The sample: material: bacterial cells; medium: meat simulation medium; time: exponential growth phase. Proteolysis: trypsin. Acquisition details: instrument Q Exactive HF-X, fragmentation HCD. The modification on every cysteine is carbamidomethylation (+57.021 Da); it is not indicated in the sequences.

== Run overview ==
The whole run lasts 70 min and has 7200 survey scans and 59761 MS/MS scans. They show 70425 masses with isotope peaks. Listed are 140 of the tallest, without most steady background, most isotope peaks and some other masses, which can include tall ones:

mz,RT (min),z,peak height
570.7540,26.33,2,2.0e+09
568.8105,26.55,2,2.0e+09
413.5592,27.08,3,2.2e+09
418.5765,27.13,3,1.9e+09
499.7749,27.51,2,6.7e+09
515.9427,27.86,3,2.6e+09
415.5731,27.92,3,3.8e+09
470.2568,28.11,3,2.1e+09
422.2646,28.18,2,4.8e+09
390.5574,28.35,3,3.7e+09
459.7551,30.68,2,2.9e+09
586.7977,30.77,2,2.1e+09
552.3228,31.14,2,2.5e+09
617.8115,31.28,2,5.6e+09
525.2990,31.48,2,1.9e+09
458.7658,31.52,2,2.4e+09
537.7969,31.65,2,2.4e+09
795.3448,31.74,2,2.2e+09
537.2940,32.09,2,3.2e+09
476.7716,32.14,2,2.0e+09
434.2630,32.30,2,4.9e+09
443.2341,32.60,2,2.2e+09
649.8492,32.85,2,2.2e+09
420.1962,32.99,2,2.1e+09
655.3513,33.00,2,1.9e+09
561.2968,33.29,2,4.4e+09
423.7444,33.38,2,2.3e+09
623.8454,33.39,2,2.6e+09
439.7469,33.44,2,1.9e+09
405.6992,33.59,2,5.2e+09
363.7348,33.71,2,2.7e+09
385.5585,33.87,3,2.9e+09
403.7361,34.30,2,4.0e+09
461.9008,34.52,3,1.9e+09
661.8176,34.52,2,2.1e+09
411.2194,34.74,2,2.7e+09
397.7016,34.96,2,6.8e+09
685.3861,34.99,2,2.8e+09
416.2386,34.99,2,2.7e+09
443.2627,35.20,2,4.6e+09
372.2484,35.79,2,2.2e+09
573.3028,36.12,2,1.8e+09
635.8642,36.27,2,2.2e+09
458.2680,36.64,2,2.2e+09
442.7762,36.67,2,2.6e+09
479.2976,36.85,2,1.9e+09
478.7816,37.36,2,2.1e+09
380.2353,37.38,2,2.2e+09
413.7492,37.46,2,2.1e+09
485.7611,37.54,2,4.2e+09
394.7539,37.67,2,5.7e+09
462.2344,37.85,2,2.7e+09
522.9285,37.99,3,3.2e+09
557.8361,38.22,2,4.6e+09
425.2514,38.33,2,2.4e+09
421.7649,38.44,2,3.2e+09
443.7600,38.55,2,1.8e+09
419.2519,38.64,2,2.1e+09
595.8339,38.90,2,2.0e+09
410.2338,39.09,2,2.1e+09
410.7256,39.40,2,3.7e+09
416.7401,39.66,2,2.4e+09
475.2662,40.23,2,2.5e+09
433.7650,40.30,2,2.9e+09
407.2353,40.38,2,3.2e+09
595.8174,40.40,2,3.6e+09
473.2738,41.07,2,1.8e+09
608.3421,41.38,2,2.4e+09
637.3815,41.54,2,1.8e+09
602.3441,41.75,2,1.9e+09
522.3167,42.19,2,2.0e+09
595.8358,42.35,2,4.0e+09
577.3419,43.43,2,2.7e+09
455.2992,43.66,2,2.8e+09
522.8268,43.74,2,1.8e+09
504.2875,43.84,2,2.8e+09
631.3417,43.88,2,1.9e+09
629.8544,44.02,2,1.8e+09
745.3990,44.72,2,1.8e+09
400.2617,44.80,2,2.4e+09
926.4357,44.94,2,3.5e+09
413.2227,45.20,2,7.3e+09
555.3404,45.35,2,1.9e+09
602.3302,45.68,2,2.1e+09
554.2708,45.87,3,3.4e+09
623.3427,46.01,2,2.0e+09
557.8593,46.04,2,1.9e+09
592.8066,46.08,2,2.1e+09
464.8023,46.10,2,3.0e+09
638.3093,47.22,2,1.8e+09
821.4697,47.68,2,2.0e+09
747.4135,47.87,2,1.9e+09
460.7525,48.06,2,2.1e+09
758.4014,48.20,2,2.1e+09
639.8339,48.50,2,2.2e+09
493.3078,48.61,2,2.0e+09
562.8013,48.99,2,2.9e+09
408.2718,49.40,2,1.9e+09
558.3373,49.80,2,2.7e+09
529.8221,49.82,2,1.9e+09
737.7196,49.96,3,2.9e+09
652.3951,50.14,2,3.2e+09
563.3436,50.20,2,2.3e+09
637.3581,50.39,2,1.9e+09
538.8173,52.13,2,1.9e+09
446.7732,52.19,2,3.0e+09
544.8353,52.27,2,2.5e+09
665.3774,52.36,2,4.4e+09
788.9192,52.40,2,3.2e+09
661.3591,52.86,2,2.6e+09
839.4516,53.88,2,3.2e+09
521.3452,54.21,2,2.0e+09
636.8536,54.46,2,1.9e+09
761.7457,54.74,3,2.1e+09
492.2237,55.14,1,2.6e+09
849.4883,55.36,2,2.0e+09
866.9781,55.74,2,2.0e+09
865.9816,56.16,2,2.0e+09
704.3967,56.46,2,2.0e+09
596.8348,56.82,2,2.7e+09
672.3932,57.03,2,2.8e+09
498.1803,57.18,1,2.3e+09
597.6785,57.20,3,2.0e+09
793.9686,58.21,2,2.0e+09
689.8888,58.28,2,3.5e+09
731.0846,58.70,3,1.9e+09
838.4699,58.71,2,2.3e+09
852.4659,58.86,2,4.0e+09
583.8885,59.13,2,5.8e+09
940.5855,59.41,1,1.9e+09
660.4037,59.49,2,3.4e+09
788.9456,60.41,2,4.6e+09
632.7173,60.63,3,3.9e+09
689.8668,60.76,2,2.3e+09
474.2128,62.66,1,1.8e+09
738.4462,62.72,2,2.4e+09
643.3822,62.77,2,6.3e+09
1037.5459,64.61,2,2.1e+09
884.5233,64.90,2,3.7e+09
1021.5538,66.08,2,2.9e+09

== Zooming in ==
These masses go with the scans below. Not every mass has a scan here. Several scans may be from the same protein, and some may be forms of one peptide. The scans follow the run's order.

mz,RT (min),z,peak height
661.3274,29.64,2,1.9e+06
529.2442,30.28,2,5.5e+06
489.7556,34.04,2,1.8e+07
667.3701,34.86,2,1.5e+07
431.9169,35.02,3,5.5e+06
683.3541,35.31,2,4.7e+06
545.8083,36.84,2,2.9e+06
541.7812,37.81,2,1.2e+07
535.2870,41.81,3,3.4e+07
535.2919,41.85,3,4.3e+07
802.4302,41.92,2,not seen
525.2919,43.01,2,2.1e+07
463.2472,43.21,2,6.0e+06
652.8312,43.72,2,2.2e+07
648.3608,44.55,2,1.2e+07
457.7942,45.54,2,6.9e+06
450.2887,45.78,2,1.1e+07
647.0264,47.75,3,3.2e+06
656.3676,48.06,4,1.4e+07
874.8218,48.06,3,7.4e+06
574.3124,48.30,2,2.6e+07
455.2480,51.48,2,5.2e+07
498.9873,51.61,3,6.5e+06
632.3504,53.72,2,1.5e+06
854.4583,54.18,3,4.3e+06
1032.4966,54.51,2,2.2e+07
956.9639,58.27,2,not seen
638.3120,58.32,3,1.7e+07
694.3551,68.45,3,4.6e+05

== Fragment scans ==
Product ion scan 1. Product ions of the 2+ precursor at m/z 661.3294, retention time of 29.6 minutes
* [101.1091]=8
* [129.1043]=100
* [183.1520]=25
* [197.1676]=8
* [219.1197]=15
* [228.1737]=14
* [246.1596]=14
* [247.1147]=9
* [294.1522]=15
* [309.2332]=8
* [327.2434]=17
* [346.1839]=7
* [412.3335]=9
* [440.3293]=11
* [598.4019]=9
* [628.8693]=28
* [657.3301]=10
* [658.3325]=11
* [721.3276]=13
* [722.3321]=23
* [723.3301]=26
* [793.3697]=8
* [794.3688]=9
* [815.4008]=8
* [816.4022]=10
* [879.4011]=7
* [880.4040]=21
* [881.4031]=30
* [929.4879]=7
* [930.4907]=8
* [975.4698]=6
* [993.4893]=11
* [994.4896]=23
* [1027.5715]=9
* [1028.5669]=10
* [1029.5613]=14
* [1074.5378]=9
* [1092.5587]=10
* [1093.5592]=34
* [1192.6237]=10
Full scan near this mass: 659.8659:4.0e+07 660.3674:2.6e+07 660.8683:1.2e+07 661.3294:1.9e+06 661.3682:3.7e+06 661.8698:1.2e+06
Call: no peptide assigned

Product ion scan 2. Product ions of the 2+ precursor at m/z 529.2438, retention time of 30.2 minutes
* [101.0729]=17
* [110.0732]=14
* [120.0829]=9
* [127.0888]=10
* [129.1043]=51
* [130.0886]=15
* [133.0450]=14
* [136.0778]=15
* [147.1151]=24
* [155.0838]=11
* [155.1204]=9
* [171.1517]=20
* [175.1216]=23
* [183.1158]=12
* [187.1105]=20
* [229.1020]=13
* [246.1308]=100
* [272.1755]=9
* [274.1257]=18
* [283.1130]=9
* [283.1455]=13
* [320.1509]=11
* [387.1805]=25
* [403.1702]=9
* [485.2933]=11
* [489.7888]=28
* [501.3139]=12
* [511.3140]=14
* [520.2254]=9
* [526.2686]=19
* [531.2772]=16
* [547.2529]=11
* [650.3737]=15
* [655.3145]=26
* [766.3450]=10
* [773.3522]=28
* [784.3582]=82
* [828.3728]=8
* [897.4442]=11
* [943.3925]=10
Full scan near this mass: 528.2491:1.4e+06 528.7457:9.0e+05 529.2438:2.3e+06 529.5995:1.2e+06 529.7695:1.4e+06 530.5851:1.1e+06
Call: CLEETSYR
Reliability: 99%
Peak annotations: [(133.0450, "a1"), (136.0778, "imm. Y"), (175.1216, "y1"), (246.1308, "a2"), (274.1257, "b2"), (403.1702, "b3"), (526.2686, "y4"), (655.3145, "y5"), (766.3450, "y6-H2O"), (784.3582, "y6"), (897.4442, "y7")]

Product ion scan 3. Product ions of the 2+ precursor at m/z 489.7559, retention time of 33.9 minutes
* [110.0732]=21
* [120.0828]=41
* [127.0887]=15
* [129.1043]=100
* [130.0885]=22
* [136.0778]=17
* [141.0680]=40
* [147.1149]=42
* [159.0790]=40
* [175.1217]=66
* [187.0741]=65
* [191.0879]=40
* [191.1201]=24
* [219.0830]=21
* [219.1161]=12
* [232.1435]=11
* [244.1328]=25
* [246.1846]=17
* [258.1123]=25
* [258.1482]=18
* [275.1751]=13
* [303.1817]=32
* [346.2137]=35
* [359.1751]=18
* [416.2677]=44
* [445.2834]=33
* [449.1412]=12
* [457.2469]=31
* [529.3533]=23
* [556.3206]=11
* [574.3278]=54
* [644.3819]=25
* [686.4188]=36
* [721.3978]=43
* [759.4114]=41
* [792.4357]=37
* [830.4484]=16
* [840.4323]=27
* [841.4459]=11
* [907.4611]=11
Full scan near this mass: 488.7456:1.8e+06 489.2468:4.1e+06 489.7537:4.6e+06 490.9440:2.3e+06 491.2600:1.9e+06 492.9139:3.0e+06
Call: ADAFEVAQK
Reliability: 99%
Peak annotations: [(120.0828, "imm. F"), (129.1043, "y1-H2O"), (130.0885, "y1-NH3"), (147.1149, "y1"), (159.0790, "a2"), (187.0741, "b2"), (258.1123, "b3"), (258.1482, "y2-NH3"), (275.1751, "y2"), (346.2137, "y3"), (445.2834, "y4"), (556.3206, "y5-H2O"), (574.3278, "y5"), (721.3978, "y6"), (792.4357, "y7"), (907.4611, "y8")]
Probably mixed in: M[+15.9949]ADDIIAGR [z=2] - y1 175.1217, b2 219.0830, y2 232.1435, y3 303.1817, y4 416.2677, b4 449.1412, y5 529.3533, y6 644.3819, y7 759.4114, y8 830.4484

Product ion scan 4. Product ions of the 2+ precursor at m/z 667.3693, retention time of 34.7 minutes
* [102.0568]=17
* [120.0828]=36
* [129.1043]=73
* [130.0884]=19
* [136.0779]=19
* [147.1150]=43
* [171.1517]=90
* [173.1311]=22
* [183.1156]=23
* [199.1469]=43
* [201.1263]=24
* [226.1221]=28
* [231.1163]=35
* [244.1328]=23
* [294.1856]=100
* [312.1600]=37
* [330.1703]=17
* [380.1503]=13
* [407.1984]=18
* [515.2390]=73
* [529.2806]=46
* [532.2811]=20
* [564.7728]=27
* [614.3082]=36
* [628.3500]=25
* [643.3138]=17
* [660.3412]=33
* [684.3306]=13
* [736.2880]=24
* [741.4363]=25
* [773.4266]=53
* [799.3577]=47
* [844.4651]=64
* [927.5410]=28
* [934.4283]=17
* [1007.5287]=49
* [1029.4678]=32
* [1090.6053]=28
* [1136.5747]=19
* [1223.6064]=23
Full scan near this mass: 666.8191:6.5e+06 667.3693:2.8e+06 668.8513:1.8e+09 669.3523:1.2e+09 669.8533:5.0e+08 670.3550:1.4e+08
Call: DKYSVIVGPNNK
Reliability: 99%
Peak annotations: [(129.1043, "y1-H2O"), (130.0884, "y1-NH3"), (136.0779, "imm. Y"), (147.1150, "y1"), (226.1221, "b2-H2O"), (244.1328, "b2"), (407.1984, "b3"), (529.2806, "y5"), (628.3500, "y6"), (741.4363, "y7"), (844.4651, "b8-H2O"), (927.5410, "y9"), (1090.6053, "y10")]

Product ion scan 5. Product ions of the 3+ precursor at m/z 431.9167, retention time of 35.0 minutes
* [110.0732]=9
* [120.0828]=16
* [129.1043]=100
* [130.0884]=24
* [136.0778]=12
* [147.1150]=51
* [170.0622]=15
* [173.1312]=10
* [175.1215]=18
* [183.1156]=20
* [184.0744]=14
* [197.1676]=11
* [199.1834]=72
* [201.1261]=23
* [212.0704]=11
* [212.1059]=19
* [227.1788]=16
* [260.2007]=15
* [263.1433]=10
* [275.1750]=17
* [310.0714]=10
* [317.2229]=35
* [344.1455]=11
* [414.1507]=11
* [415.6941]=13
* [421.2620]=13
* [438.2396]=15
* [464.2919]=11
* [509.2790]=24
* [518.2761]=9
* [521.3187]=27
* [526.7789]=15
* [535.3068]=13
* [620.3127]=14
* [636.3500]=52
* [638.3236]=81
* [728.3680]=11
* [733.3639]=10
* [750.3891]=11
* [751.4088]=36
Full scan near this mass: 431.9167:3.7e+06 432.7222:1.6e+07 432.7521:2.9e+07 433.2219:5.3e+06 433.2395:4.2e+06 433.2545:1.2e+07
Call: KLPNLSDHELK
Reliability: 90%
Peak annotations: [(110.0732, "imm. H"), (130.0884, "y1-NH3"), (147.1150, "y1"), (260.2007, "y2"), (275.1750, "b5-NH3++"), (509.2790, "y4-NH3"), (526.7789, "y9++"), (728.3680, "y6"), (751.4088, "b7-NH3")]

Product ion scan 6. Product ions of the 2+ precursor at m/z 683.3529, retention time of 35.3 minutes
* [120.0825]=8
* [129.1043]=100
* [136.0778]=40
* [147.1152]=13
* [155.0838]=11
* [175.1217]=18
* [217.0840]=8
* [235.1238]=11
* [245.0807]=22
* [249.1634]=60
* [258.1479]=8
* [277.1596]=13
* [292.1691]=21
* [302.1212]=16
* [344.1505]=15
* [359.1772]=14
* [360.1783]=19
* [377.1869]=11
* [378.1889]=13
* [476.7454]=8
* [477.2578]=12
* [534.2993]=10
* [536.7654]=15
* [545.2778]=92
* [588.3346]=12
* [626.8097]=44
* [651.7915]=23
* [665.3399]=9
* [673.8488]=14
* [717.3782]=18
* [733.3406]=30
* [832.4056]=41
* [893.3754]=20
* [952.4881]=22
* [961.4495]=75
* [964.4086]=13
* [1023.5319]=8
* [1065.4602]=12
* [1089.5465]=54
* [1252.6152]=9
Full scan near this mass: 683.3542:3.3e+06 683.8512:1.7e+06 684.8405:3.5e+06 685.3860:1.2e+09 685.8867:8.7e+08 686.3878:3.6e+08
Call: IYKEDEQWVR
Reliability: 99%
Peak annotations: [(136.0778, "imm. Y"), (175.1217, "y1"), (217.0840, "int(ED-CO)"), (245.0807, "int(ED)"), (249.1634, "a2"), (258.1479, "int(KE)"), (277.1596, "b2"), (292.1691, "int(YK)"), (534.2993, "b4"), (536.7654, "y8-NH3++"), (545.2778, "y8++"), (588.3346, "y4"), (626.8097, "y9++"), (717.3782, "y5"), (832.4056, "y6"), (961.4495, "y7"), (1089.5465, "y8"), (1252.6152, "y9")]

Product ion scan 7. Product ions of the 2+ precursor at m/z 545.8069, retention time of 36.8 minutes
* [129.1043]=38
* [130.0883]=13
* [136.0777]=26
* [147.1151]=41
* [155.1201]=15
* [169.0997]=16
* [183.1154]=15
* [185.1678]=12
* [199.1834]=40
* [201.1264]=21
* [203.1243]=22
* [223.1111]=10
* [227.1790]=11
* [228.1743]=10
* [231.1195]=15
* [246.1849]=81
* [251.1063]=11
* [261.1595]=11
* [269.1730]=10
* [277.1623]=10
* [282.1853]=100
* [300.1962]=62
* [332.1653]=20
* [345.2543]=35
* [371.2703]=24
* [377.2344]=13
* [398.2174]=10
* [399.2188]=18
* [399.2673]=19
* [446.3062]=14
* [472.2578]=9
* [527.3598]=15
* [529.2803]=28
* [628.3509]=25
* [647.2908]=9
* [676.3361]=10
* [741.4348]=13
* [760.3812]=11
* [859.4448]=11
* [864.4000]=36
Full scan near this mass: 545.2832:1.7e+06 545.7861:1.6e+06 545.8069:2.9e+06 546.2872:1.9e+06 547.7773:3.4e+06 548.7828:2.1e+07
Compared with scan 4, this peptide measures about 243.12 Da lighter. The peaks in common include that scan's y1, y5, y6 and y7.
Call: YSVIVGPNNK
Reliability: 99%
Peak annotations: [(129.1043, "y1-H2O"), (130.0883, "y1-NH3"), (136.0777, "imm. Y"), (147.1151, "y1"), (223.1111, "a2"), (251.1063, "b2"), (261.1595, "y2"), (282.1853, "int(SVI-H2O)"), (300.1962, "int(SVI)"), (332.1653, "b3-H2O"), (399.2673, "int(SVIV)"), (472.2578, "y4"), (529.2803, "y5"), (628.3509, "y6"), (741.4348, "y7")]

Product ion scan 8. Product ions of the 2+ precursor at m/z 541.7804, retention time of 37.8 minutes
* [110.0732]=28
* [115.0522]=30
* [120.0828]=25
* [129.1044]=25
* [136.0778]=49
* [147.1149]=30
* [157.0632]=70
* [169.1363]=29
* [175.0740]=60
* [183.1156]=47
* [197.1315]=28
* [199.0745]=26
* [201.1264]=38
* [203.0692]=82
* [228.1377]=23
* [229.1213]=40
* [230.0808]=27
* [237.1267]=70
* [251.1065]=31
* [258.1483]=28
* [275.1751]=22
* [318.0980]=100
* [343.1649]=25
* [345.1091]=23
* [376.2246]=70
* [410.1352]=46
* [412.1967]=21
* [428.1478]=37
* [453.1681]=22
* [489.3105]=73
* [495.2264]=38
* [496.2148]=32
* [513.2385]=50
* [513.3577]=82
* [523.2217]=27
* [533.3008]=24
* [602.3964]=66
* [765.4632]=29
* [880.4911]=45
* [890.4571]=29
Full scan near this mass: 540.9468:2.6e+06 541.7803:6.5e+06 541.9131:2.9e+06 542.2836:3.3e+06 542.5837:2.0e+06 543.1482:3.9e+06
Call: SDDYILTQK
Reliability: 99%
Peak annotations: [(129.1044, "y1-H2O"), (136.0778, "imm. Y"), (147.1149, "y1"), (175.0740, "a2"), (203.0692, "b2"), (258.1483, "y2-NH3"), (275.1751, "y2"), (318.0980, "b3"), (376.2246, "y3"), (489.3105, "y4"), (602.3964, "y5"), (765.4632, "y6"), (880.4911, "y7")]

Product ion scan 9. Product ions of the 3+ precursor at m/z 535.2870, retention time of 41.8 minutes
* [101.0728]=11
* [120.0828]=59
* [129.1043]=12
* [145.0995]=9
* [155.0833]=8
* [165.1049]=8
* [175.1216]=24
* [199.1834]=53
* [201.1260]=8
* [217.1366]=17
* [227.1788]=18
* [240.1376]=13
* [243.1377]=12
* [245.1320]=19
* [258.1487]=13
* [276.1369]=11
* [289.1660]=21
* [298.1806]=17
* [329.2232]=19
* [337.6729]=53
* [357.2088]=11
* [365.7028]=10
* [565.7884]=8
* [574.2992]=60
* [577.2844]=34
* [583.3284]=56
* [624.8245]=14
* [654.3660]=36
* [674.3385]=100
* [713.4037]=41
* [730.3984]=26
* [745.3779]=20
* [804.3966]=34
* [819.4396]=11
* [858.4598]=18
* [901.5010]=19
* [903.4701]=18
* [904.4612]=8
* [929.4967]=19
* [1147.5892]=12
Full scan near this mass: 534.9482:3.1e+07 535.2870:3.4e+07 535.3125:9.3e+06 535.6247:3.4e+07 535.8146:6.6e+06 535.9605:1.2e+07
Call: ILETPFVGEDKNNK
Reliability: 90%
Peak annotations: [(120.0828, "imm. F"), (129.1043, "y1-H2O"), (199.1834, "a2"), (227.1788, "b2"), (565.7884, "y10-NH3++"), (574.2992, "y10++"), (624.8245, "y11++"), (804.3966, "y7"), (903.4701, "y8"), (1147.5892, "y10")]
Probably mixed in: TRPVEFQAPGVMDR [z=3] - y1 175.1216, y5 577.2844, b5 583.3284, y6 674.3385, b6 730.3984, y7 745.3779, b7 858.4598, b8 929.4967

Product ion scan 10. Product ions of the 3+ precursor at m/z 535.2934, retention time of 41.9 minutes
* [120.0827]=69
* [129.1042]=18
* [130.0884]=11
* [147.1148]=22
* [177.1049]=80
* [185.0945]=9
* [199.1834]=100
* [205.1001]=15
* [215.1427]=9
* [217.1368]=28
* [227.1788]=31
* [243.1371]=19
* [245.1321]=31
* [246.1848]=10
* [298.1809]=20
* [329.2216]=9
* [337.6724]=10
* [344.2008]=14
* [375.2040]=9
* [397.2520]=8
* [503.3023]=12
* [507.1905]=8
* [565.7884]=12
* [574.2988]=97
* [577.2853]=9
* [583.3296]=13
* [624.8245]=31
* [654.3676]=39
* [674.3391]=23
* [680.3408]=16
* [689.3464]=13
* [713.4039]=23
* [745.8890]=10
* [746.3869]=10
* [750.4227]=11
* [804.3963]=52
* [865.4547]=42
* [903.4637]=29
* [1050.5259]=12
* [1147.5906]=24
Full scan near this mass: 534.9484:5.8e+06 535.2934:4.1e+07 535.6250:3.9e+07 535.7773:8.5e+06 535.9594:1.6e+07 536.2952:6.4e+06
Same precursor as scan 9 and at about the same time. Recurring here: scan 9's b2, y7, y8, y10, y10++ and y11++.
Call: ILETPFVGEDKNNK
Reliability: 90%
Peak annotations: [(120.0827, "imm. F"), (129.1042, "y1-H2O"), (130.0884, "y1-NH3"), (147.1148, "y1"), (199.1834, "a2"), (215.1427, "int(LE-CO)"), (217.1368, "int(PF-CO)"), (227.1788, "b2"), (243.1371, "int(LE)"), (245.1321, "int(PF)"), (344.2008, "int(PFV)"), (375.2040, "y3"), (503.3023, "y4"), (565.7884, "y10-NH3++"), (574.2988, "y10++"), (624.8245, "y11++"), (680.3408, "y12-H2O++"), (689.3464, "y12++"), (745.8890, "y13++"), (746.3869, "y13++ 13C"), (804.3963, "y7"), (903.4637, "y8"), (1147.5906, "y10")]

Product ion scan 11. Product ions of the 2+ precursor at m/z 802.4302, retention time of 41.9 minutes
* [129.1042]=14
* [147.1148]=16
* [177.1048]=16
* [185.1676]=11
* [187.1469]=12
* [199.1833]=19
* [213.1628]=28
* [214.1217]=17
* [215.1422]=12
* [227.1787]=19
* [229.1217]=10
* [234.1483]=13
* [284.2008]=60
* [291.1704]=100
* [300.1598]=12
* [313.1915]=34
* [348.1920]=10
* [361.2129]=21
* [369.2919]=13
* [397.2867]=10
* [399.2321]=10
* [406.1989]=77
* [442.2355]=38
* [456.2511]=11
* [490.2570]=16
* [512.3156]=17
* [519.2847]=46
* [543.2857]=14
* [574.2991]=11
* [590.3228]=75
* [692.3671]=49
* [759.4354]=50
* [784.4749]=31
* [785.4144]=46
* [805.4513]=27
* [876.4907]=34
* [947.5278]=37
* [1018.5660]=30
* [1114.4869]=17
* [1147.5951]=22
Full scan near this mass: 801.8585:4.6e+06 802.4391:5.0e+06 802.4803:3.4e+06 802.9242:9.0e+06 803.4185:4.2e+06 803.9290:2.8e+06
Same neutral mass as scan 9, in a different charge state and at about the same time. Shared peaks include that scan's b2, y10 and y10++.
Call: ILETPFVGEDKNNK
Reliability: 60%
Peak annotations: [(147.1148, "y1"), (199.1833, "a2"), (227.1787, "b2"), (574.2991, "y10++"), (1147.5951, "y10")]

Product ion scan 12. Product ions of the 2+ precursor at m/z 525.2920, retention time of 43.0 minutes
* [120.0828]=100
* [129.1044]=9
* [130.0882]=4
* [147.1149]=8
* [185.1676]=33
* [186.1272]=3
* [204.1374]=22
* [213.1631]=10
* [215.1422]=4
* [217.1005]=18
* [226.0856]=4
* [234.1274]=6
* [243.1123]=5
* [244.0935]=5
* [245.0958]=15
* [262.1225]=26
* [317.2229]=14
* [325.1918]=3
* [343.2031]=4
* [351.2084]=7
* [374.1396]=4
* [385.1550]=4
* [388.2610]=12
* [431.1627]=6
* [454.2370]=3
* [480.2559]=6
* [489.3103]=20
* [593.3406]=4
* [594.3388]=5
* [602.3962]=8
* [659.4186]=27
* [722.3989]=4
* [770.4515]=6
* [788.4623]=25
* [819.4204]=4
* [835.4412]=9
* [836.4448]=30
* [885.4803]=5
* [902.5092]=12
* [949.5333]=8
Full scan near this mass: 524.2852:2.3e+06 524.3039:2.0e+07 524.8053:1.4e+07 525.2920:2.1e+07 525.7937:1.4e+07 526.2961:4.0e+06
Call: FNEGLTALGK
Reliability: 99%
Peak annotations: [(120.0828, "imm. F"), (129.1044, "y1-H2O"), (130.0882, "y1-NH3"), (147.1149, "y1"), (186.1272, "y2-H2O"), (204.1374, "y2"), (215.1422, "int(LT)"), (234.1274, "a2"), (245.0958, "b2-NH3"), (262.1225, "b2"), (317.2229, "y3"), (343.2031, "int(GLTA)"), (374.1396, "b3-NH3"), (388.2610, "y4"), (431.1627, "b4-NH3"), (489.3103, "y5"), (602.3962, "y6"), (659.4186, "y7"), (770.4515, "y8-H2O"), (788.4623, "y8"), (885.4803, "y9-NH3"), (902.5092, "y9")]

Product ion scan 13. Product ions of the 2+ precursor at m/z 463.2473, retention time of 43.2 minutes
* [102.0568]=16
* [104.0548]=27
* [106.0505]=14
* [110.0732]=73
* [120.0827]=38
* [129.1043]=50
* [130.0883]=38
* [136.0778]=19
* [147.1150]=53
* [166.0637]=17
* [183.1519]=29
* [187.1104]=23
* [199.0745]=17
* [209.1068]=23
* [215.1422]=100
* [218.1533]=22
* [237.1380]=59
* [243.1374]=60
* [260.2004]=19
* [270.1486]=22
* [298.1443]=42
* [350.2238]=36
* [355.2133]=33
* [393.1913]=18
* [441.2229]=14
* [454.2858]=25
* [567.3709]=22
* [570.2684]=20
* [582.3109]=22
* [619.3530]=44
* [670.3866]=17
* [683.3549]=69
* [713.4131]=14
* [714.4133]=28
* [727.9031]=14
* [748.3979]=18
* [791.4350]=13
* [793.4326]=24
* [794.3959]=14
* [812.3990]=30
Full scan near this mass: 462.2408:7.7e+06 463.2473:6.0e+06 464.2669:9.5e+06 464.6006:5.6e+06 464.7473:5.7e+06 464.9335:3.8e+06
Call: LEIEM[+15.9949]FK
Reliability: 99%
Peak annotations: [(102.0568, "imm. E"), (104.0548, "imm. M"), (120.0827, "imm. F"), (129.1043, "y1-H2O"), (130.0883, "y1-NH3"), (147.1150, "y1"), (215.1422, "a2"), (243.1374, "b2"), (441.2229, "y3"), (570.2684, "y4"), (619.3530, "y5-CH4SO"), (683.3549, "y5"), (748.3979, "y6-CH4SO"), (812.3990, "y6")]

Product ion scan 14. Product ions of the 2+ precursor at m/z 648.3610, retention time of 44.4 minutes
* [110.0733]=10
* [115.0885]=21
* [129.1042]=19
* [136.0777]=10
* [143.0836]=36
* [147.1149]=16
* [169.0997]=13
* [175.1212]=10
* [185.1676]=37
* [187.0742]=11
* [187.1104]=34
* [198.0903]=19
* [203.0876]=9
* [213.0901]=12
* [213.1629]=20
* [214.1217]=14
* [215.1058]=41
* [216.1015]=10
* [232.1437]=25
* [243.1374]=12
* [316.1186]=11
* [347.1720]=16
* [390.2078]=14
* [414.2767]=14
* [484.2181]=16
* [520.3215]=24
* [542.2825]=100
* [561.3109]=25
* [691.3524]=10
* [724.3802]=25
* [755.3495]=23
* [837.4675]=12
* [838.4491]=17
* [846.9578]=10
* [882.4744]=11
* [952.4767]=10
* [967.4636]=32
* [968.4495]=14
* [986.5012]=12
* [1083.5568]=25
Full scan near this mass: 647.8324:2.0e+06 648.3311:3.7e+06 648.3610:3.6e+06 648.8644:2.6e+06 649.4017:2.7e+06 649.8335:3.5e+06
Call: none found

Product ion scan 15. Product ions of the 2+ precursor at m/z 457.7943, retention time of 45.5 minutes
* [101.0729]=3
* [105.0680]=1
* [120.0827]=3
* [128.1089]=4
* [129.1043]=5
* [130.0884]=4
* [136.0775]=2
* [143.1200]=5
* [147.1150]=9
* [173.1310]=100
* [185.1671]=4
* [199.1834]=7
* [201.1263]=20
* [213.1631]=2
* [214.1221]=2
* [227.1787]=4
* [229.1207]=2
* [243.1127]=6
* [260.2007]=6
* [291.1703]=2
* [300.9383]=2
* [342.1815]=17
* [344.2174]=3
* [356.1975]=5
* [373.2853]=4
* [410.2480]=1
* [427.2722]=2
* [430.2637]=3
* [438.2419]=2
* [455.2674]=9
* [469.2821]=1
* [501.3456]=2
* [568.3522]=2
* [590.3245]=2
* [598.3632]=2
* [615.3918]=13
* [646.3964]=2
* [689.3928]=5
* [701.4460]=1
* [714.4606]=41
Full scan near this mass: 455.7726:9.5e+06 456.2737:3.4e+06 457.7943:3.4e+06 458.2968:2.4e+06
Call: SIVNQIIK
Reliability: 99%
Peak annotations: [(101.0729, "imm. Q"), (129.1043, "y1-H2O"), (130.0884, "y1-NH3"), (147.1150, "y1"), (173.1310, "a2"), (185.1671, "int(IV-CO)"), (199.1834, "int(II-CO)"), (201.1263, "b2"), (213.1631, "int(IV)"), (214.1221, "int(VN)"), (227.1787, "int(II)"), (243.1127, "int(NQ)"), (260.2007, "y2"), (342.1815, "int(VNQ)"), (356.1975, "int(NQI)"), (373.2853, "y3"), (455.2674, "int(IVNQ)"), (469.2821, "int(NQII)"), (501.3456, "y4"), (598.3632, "y5-NH3"), (615.3918, "y5"), (714.4606, "y6")]

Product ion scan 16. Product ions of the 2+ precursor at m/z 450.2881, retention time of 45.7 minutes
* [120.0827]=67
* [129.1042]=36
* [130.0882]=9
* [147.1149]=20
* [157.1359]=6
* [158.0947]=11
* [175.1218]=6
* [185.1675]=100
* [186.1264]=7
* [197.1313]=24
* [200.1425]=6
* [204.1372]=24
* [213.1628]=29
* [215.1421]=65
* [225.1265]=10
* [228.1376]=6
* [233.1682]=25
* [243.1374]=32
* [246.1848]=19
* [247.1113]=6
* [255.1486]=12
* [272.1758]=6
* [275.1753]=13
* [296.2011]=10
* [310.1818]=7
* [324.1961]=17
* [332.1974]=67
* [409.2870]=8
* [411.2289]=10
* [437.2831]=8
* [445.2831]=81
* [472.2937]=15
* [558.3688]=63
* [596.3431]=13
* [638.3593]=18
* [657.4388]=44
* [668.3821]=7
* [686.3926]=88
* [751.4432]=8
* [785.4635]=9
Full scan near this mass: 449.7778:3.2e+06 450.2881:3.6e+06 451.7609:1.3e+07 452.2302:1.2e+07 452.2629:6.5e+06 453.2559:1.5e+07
Call: ELVILGAGK
Reliability: 99%
Peak annotations: [(129.1042, "y1-H2O"), (130.0882, "y1-NH3"), (147.1149, "y1"), (185.1675, "int(LV-CO)"), (186.1264, "y2-H2O"), (204.1372, "y2"), (213.1628, "int(LV)"), (215.1421, "a2"), (225.1265, "b2-H2O"), (243.1374, "b2"), (275.1753, "y3"), (324.1961, "b3-H2O"), (332.1974, "y4"), (437.2831, "b4-H2O"), (445.2831, "y5"), (558.3688, "y6"), (657.4388, "y7")]

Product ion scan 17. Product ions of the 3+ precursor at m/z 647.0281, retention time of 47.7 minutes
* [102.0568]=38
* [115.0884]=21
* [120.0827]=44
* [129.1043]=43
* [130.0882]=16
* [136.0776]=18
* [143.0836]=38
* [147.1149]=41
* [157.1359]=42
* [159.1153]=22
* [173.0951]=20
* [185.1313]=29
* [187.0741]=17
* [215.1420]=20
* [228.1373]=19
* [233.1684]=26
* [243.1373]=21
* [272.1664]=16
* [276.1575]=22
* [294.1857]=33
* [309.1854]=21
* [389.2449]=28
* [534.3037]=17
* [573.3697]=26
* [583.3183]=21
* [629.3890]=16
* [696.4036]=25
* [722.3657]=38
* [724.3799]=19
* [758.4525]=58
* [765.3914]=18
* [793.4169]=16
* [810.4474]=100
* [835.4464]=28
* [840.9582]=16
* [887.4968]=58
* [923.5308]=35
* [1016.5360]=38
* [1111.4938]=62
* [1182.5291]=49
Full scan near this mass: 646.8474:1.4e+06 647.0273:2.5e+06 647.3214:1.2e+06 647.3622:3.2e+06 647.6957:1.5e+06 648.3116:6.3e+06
Call: KPVEELNIEEGQALIEK
Reliability: 99%
Peak annotations: [(102.0568, "imm. E"), (129.1043, "y1-H2O"), (130.0882, "y1-NH3"), (147.1149, "y1"), (276.1575, "y2"), (389.2449, "y3"), (573.3697, "y5"), (583.3183, "b5"), (696.4036, "b6"), (758.4525, "y7"), (793.4169, "b7-NH3"), (810.4474, "b7"), (887.4968, "y8"), (923.5308, "b8"), (1016.5360, "y9")]

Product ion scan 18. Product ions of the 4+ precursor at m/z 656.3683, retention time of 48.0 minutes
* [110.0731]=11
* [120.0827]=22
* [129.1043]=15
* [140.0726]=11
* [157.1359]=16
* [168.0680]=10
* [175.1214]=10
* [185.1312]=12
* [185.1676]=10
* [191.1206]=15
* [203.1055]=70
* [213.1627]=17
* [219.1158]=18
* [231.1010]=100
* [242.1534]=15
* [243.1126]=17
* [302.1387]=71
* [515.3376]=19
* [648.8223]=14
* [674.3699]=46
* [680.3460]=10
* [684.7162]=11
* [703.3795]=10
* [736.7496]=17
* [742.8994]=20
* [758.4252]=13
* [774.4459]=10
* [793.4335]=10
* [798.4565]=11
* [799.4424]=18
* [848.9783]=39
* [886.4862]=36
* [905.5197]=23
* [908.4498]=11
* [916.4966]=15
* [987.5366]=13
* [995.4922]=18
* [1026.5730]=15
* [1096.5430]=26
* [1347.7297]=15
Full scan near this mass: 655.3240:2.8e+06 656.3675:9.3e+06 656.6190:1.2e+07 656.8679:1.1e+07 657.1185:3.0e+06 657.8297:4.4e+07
Call: TEALGVNQIVLHPGAHVGAGADVGIAR
Reliability: 99%
Peak annotations: [(110.0731, "imm. H"), (157.1359, "int(AL-CO)"), (175.1214, "y1"), (185.1312, "int(AL)"), (185.1676, "int(IV-CO)"), (203.1055, "a2"), (213.1627, "int(IV)"), (231.1010, "b2"), (242.1534, "int(QI)"), (243.1126, "int(NQ)"), (302.1387, "b3"), (515.3376, "y5"), (674.3699, "y15++"), (684.7162, "y21+++"), (703.3795, "b22+++"), (736.7496, "y23+++"), (742.8994, "y16++"), (758.4252, "y8"), (774.4459, "y24+++"), (799.4424, "y17++"), (848.9783, "y18++"), (886.4862, "y10"), (905.5197, "y19++"), (1026.5730, "y21++"), (1347.7297, "y15")]

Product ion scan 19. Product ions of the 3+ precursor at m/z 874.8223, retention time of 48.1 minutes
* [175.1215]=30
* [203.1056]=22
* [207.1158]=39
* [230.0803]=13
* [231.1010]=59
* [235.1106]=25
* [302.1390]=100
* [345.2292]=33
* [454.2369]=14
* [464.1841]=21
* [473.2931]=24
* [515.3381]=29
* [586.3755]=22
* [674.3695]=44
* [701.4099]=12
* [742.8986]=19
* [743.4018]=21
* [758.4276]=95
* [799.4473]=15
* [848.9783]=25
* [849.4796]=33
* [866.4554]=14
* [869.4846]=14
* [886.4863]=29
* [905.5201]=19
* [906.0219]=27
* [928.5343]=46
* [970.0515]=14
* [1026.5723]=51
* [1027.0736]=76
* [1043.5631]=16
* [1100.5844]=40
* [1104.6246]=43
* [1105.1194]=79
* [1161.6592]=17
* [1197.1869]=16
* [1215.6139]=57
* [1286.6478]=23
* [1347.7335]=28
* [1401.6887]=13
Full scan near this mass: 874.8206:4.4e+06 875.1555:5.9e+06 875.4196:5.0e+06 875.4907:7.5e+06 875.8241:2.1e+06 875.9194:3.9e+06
Same neutral mass as scan 18, at another charge and at about the same time. The peaks in common include that scan's y10, y15, y15++, y16++, y17++, y18++, y19++ and y21++.
Call: TEALGVNQIVLHPGAHVGAGADVGIAR
Reliability: 99%
Peak annotations: [(175.1215, "y1"), (203.1056, "a2"), (231.1010, "b2"), (302.1390, "b3"), (454.2369, "b5-H2O"), (515.3381, "y5"), (674.3695, "y15++"), (701.4099, "y7"), (742.8986, "y16++"), (743.4018, "y16++ 13C"), (758.4276, "y8"), (799.4473, "y17++"), (848.9783, "y18++"), (849.4796, "y18++ 13C"), (886.4863, "y10"), (905.5201, "y19++"), (906.0219, "y19++ 13C"), (1026.5723, "y21++"), (1027.0736, "y21++ 13C"), (1104.6246, "y23++"), (1105.1194, "y23++ 13C"), (1347.7335, "y15")]

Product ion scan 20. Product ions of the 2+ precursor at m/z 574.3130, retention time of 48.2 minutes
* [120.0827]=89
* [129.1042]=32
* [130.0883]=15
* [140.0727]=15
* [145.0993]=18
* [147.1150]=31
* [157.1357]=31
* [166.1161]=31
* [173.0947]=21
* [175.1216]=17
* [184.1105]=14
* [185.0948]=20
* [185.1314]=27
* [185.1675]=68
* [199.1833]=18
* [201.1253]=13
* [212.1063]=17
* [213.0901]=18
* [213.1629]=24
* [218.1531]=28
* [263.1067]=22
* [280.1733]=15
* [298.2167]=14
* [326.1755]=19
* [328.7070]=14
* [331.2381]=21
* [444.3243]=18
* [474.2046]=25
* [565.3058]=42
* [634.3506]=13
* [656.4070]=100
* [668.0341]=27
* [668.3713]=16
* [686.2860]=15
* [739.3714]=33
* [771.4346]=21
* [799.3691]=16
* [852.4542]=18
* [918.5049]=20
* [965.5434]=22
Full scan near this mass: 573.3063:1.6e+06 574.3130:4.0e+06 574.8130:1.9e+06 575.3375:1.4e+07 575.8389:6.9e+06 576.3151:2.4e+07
Call: QTFDPDILAK
Reliability: 99%
Peak annotations: [(120.0827, "imm. F"), (129.1042, "y1-H2O"), (130.0883, "y1-NH3"), (147.1150, "y1"), (157.1357, "int(LA-CO)"), (185.1314, "int(LA)"), (201.1253, "y2-NH3"), (212.1063, "b2-H2O"), (213.0901, "b2-NH3"), (218.1531, "y2"), (263.1067, "int(FD)"), (298.2167, "int(ILA)"), (326.1755, "int(PDI)"), (328.7070, "y6++"), (331.2381, "y3"), (444.3243, "y4"), (474.2046, "b4-H2O"), (565.3058, "precursor-H2O++"), (656.4070, "y6"), (686.2860, "b6-H2O"), (771.4346, "y7"), (799.3691, "b7-H2O"), (918.5049, "y8")]

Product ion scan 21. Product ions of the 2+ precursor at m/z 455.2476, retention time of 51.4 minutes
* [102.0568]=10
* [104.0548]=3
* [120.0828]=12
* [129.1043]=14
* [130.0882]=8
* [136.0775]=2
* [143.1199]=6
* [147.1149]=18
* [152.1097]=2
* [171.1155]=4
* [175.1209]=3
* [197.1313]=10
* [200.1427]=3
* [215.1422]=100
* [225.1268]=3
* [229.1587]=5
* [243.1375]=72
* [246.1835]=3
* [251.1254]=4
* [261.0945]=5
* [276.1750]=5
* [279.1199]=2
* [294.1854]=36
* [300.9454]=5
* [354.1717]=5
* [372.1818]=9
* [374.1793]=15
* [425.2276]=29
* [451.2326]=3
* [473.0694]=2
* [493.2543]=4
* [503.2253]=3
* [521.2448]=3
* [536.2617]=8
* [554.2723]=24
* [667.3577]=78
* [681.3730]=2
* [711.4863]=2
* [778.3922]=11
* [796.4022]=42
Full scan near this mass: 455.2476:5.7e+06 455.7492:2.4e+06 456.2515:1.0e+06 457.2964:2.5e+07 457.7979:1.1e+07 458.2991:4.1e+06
Compared with scan 13, the neutral mass is about 16.00 Da lighter. The peaks in common include scan 13's b2 and y1. Moved by the same mass: that scan's y3 to 425.2276, y4 to 554.2723, y5 to 667.3577, y6 to 796.4022.
Call: LEIEMFK
Reliability: 99%
Peak annotations: [(102.0568, "imm. E"), (104.0548, "imm. M"), (120.0828, "imm. F"), (129.1043, "y1-H2O"), (130.0882, "y1-NH3"), (147.1149, "y1"), (215.1422, "a2"), (225.1268, "b2-H2O"), (243.1375, "b2"), (251.1254, "int(MF-CO)"), (261.0945, "int(EM)"), (276.1750, "y2-H2O"), (279.1199, "int(MF)"), (294.1854, "y2"), (354.1717, "int(EIE-H2O)"), (372.1818, "int(EIE)"), (374.1793, "int(IEM)"), (425.2276, "y3"), (503.2253, "int(EIEM)"), (536.2617, "y4-H2O"), (554.2723, "y4"), (667.3577, "y5"), (778.3922, "y6-H2O"), (796.4022, "y6")]

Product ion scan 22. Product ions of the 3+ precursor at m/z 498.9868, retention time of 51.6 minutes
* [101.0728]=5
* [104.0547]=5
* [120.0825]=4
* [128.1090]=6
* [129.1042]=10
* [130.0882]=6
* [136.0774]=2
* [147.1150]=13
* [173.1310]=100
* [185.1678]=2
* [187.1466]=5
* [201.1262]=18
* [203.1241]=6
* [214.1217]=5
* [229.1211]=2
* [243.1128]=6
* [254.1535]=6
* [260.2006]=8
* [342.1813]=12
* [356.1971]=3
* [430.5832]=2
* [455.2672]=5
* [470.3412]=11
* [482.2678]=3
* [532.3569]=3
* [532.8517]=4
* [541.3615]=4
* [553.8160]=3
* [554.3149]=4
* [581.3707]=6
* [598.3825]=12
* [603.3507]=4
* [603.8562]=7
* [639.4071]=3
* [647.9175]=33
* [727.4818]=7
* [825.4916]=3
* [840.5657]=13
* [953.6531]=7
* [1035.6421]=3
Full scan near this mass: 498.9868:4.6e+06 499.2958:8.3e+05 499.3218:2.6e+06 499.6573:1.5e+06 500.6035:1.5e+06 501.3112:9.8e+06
Compared with scan 15, this peptide measures about 580.36 Da heavier. Shared peaks include that scan's b2, y1 and y2. Moved by the same mass: scan 15's y3 to 953.6531 (y8 here).
Call: SIVNQIIKEPIIK
Reliability: 99%
Peak annotations: [(101.0728, "imm. Q"), (129.1042, "y1-H2O"), (130.0882, "y1-NH3"), (147.1150, "y1"), (173.1310, "a2"), (187.1466, "y3++"), (201.1262, "b2"), (214.1217, "int(VN)"), (243.1128, "int(NQ)"), (260.2006, "y2"), (342.1813, "int(VNQ)"), (356.1971, "int(NQI)"), (455.2672, "int(IVNQ)"), (470.3412, "y4"), (532.3569, "y9-H2O++"), (532.8517, "y9-NH3++"), (541.3615, "y9++"), (581.3707, "y5-H2O"), (598.3825, "y10++"), (639.4071, "y11-NH3++"), (647.9175, "y11++"), (727.4818, "y6"), (840.5657, "y7"), (953.6531, "y8")]

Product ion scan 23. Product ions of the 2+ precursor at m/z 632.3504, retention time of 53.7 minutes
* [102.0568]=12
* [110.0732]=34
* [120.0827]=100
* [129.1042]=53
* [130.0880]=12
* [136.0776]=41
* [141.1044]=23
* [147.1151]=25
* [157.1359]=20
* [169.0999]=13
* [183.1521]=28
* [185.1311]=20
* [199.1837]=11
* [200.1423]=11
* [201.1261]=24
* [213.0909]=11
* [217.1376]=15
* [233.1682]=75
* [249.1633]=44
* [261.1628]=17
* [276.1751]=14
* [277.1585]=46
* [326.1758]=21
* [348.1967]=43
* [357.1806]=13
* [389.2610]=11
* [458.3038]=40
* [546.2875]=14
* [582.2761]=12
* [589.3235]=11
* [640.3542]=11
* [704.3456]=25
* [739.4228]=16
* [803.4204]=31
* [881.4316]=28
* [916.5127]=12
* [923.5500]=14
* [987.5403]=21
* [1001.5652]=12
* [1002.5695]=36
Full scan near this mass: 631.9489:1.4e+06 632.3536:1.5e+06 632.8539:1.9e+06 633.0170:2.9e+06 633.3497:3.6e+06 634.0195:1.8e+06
Call: YLAIVDLGM[+15.9949]PR
Reliability: 99%
Peak annotations: [(136.0776, "imm. Y"), (249.1633, "a2"), (277.1585, "b2"), (348.1967, "b3"), (589.3235, "y5"), (640.3542, "y6-CH4SO"), (704.3456, "y6"), (739.4228, "y7-CH4SO"), (803.4204, "y7"), (916.5127, "y8"), (923.5500, "y9-CH4SO"), (987.5403, "y9")]

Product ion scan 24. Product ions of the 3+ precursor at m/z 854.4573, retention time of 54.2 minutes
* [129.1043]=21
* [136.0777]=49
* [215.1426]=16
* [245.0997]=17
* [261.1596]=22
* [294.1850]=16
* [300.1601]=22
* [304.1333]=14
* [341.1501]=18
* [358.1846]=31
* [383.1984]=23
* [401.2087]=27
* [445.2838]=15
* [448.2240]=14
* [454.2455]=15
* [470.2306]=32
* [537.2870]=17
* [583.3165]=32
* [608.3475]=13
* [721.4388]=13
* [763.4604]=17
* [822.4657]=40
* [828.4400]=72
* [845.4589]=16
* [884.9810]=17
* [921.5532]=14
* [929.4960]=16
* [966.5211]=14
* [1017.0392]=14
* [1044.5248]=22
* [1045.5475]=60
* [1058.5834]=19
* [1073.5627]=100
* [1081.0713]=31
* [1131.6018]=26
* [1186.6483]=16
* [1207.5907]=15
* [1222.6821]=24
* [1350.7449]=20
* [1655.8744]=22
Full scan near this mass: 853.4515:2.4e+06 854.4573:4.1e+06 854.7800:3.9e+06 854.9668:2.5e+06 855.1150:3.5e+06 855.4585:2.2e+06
Call: ADITAGTYLPEDKLPTELELSER
Reliability: 90%
Peak annotations: [(136.0777, "imm. Y"), (215.1426, "int(IT)"), (300.1601, "b3"), (383.1984, "b4-H2O"), (401.2087, "b4"), (470.2306, "int(PEDK)"), (537.2870, "y9++"), (583.3165, "int(PEDKL)"), (828.4400, "y14++"), (884.9810, "y15++"), (966.5211, "y16++"), (1017.0392, "y17++"), (1045.5475, "y18++"), (1073.5627, "y9"), (1081.0713, "y19++"), (1131.6018, "y20++"), (1186.6483, "y10"), (1655.8744, "y14")]

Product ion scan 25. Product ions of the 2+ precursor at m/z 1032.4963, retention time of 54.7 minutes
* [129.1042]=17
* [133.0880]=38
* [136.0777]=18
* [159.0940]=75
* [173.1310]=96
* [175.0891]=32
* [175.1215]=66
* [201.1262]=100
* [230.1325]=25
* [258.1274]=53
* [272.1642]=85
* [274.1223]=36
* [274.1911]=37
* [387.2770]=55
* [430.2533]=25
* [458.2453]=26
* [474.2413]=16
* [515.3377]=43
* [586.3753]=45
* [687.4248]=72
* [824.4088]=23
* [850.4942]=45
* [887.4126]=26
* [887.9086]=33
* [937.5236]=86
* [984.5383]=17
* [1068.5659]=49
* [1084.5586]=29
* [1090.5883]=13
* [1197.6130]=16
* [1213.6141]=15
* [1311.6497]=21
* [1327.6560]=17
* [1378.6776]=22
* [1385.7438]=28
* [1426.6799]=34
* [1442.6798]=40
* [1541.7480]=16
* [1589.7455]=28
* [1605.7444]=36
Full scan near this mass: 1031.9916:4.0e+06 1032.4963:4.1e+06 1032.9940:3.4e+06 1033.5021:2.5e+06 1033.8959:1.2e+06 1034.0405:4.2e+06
Call: not identified

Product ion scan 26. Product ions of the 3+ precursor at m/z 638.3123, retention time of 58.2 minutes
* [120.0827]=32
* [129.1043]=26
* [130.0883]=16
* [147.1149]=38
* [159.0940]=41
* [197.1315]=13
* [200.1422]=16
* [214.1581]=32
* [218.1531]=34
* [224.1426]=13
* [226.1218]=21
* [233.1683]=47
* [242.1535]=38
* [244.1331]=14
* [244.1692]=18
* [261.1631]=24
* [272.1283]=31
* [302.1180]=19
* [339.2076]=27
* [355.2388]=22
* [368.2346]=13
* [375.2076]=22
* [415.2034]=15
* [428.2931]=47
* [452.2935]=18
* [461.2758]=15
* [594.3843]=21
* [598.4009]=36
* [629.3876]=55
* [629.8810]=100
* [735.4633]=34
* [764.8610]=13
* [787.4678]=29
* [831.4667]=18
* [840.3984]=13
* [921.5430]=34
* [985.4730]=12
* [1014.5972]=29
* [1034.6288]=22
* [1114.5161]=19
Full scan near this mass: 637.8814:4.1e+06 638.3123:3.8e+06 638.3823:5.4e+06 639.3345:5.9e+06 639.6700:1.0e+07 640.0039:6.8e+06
Call: DGVIDWIEASEHDDIAK
Reliability: 90%
Peak annotations: [(129.1043, "y1-H2O"), (130.0883, "y1-NH3"), (147.1149, "y1"), (159.0940, "imm. W"), (200.1422, "y2-H2O"), (218.1531, "y2"), (244.1331, "a3"), (272.1283, "b3"), (415.2034, "int(IDW)"), (764.8610, "y13++"), (985.4730, "y9"), (1114.5161, "y10")]

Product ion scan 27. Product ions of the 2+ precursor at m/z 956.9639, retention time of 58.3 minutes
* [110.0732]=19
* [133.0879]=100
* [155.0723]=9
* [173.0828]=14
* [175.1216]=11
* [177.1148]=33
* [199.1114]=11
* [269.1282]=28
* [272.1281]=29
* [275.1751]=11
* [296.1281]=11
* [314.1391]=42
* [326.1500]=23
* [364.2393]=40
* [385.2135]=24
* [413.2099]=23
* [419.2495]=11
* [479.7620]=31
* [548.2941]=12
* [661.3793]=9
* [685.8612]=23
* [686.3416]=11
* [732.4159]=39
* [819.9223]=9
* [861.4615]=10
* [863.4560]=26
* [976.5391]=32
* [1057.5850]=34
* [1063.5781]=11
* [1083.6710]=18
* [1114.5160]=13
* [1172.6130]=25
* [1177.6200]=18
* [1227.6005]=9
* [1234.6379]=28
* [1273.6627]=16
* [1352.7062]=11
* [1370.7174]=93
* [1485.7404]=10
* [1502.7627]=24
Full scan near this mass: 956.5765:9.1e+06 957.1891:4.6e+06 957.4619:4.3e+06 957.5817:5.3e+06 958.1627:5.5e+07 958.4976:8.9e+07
Call: DGVIDWIEASEHDDIAK
Reliability: 90%
Peak annotations: [(110.0732, "imm. H"), (272.1281, "b3"), (385.2135, "b4"), (1114.5160, "y10"), (1227.6005, "y11")]

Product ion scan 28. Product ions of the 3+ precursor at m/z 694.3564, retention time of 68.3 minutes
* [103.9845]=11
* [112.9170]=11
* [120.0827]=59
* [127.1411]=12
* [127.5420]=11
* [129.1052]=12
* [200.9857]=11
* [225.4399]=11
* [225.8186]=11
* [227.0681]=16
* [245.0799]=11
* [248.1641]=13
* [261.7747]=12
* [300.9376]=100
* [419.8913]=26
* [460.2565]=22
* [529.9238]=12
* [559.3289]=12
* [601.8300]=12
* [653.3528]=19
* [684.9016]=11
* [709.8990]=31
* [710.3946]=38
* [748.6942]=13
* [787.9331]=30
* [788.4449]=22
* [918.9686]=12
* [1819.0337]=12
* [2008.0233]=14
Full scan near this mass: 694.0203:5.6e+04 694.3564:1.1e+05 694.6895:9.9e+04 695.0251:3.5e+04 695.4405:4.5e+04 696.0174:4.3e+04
Call: EDFDGVLNEFDKIVGLDR
Reliability: 90%
Peak annotations: [(120.0827, "imm. F"), (227.0681, "b2-H2O"), (245.0799, "b2"), (460.2565, "y4"), (559.3289, "y5"), (653.3528, "y11++"), (709.8990, "y12++"), (710.3946, "y12++ 13C"), (787.9331, "y14++")]

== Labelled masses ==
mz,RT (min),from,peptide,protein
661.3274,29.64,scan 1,unknown,-
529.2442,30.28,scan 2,CLEETSYR,GntR family transcriptional regulator (A0A1D2LK43)
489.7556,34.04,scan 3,ADAFEVAQK,Uncharacterized protein (A0A1D2KLT0)
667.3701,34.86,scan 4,DKYSVIVGPNNK,Uncharacterized protein (A0A1D2KLT0)
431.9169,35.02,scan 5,KLPNLSDHELK,hemA
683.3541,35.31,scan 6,IYKEDEQWVR,Cof-type HAD-IIB family hydrolase (A0A1D2LX28)
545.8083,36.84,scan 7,YSVIVGPNNK,Uncharacterized protein (A0A1D2KLT0)
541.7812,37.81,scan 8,SDDYILTQK,hemA
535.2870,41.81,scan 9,ILETPFVGEDKNNK,nfo
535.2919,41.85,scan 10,ILETPFVGEDKNNK,nfo
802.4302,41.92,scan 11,ILETPFVGEDKNNK (uncertain),"nfo, if the peptide is right"
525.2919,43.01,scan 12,FNEGLTALGK,Cof-type HAD-IIB family hydrolase (A0A1D2LX28)
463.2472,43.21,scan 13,LEIEM[+15.9949]FK,nfo
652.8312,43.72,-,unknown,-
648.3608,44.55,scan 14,unknown,-
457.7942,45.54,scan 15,SIVNQIIK,hemA
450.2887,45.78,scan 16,ELVILGAGK,hemA
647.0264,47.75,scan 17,KPVEELNIEEGQALIEK,nfo
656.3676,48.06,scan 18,TEALGVNQIVLHPGAHVGAGADVGIAR,nfo
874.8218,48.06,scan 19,TEALGVNQIVLHPGAHVGAGADVGIAR,nfo
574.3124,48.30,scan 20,QTFDPDILAK,nfo
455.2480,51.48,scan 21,LEIEMFK,nfo
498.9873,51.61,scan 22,SIVNQIIKEPIIK,hemA
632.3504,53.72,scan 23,YLAIVDLGM[+15.9949]PR,hemA
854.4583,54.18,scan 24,ADITAGTYLPEDKLPTELELSER,GntR family transcriptional regulator (A0A1D2LK43)
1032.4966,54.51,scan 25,unknown,-
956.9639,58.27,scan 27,DGVIDWIEASEHDDIAK,Cof-type HAD-IIB family hydrolase (A0A1D2LX28)
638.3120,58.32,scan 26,DGVIDWIEASEHDDIAK,Cof-type HAD-IIB family hydrolase (A0A1D2LX28)
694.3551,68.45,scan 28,EDFDGVLNEFDKIVGLDR,nfo

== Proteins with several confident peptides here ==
- Scans 2 and 24: 2 peptides of GntR family transcriptional regulator (CNY62_00315, A0A1D2LK43). These scans cover residues 15-37 and 107-114 of its 357 residues.
- Scans 3, 4 and 7: 3 peptides of Uncharacterized protein (BTBSAS_210002, A0A1D2KLT0). These scans cover residues 55-63 and 81-92 of its 183 residues.
- Scans 5, 8, 15, 16, 22 and 23: 6 peptides of Glutamyl-tRNA reductase (hemA, A0A1D2KTM0). These scans cover residues 185-193, 254-262, 270-280, 363-373 and 381-393 of its 430 residues.
- Scans 6, 12, 26 and 27: 3 peptides of Cof-type HAD-IIB family hydrolase (CNY62_08400, A0A1D2LX28). These scans cover residues 116-125, 150-166 and 180-189 of its 285 residues.
- Scans 9, 10, 13, 17, 18, 19, 20, 21 and 28: 6 peptides of Probable endonuclease 4 (nfo, A0A1D2KD27). These scans cover residues 44-60, 99-125, 192-209, 257-270, 276-282 and 284-293 of its 297 residues. Scan 11 may belong here too.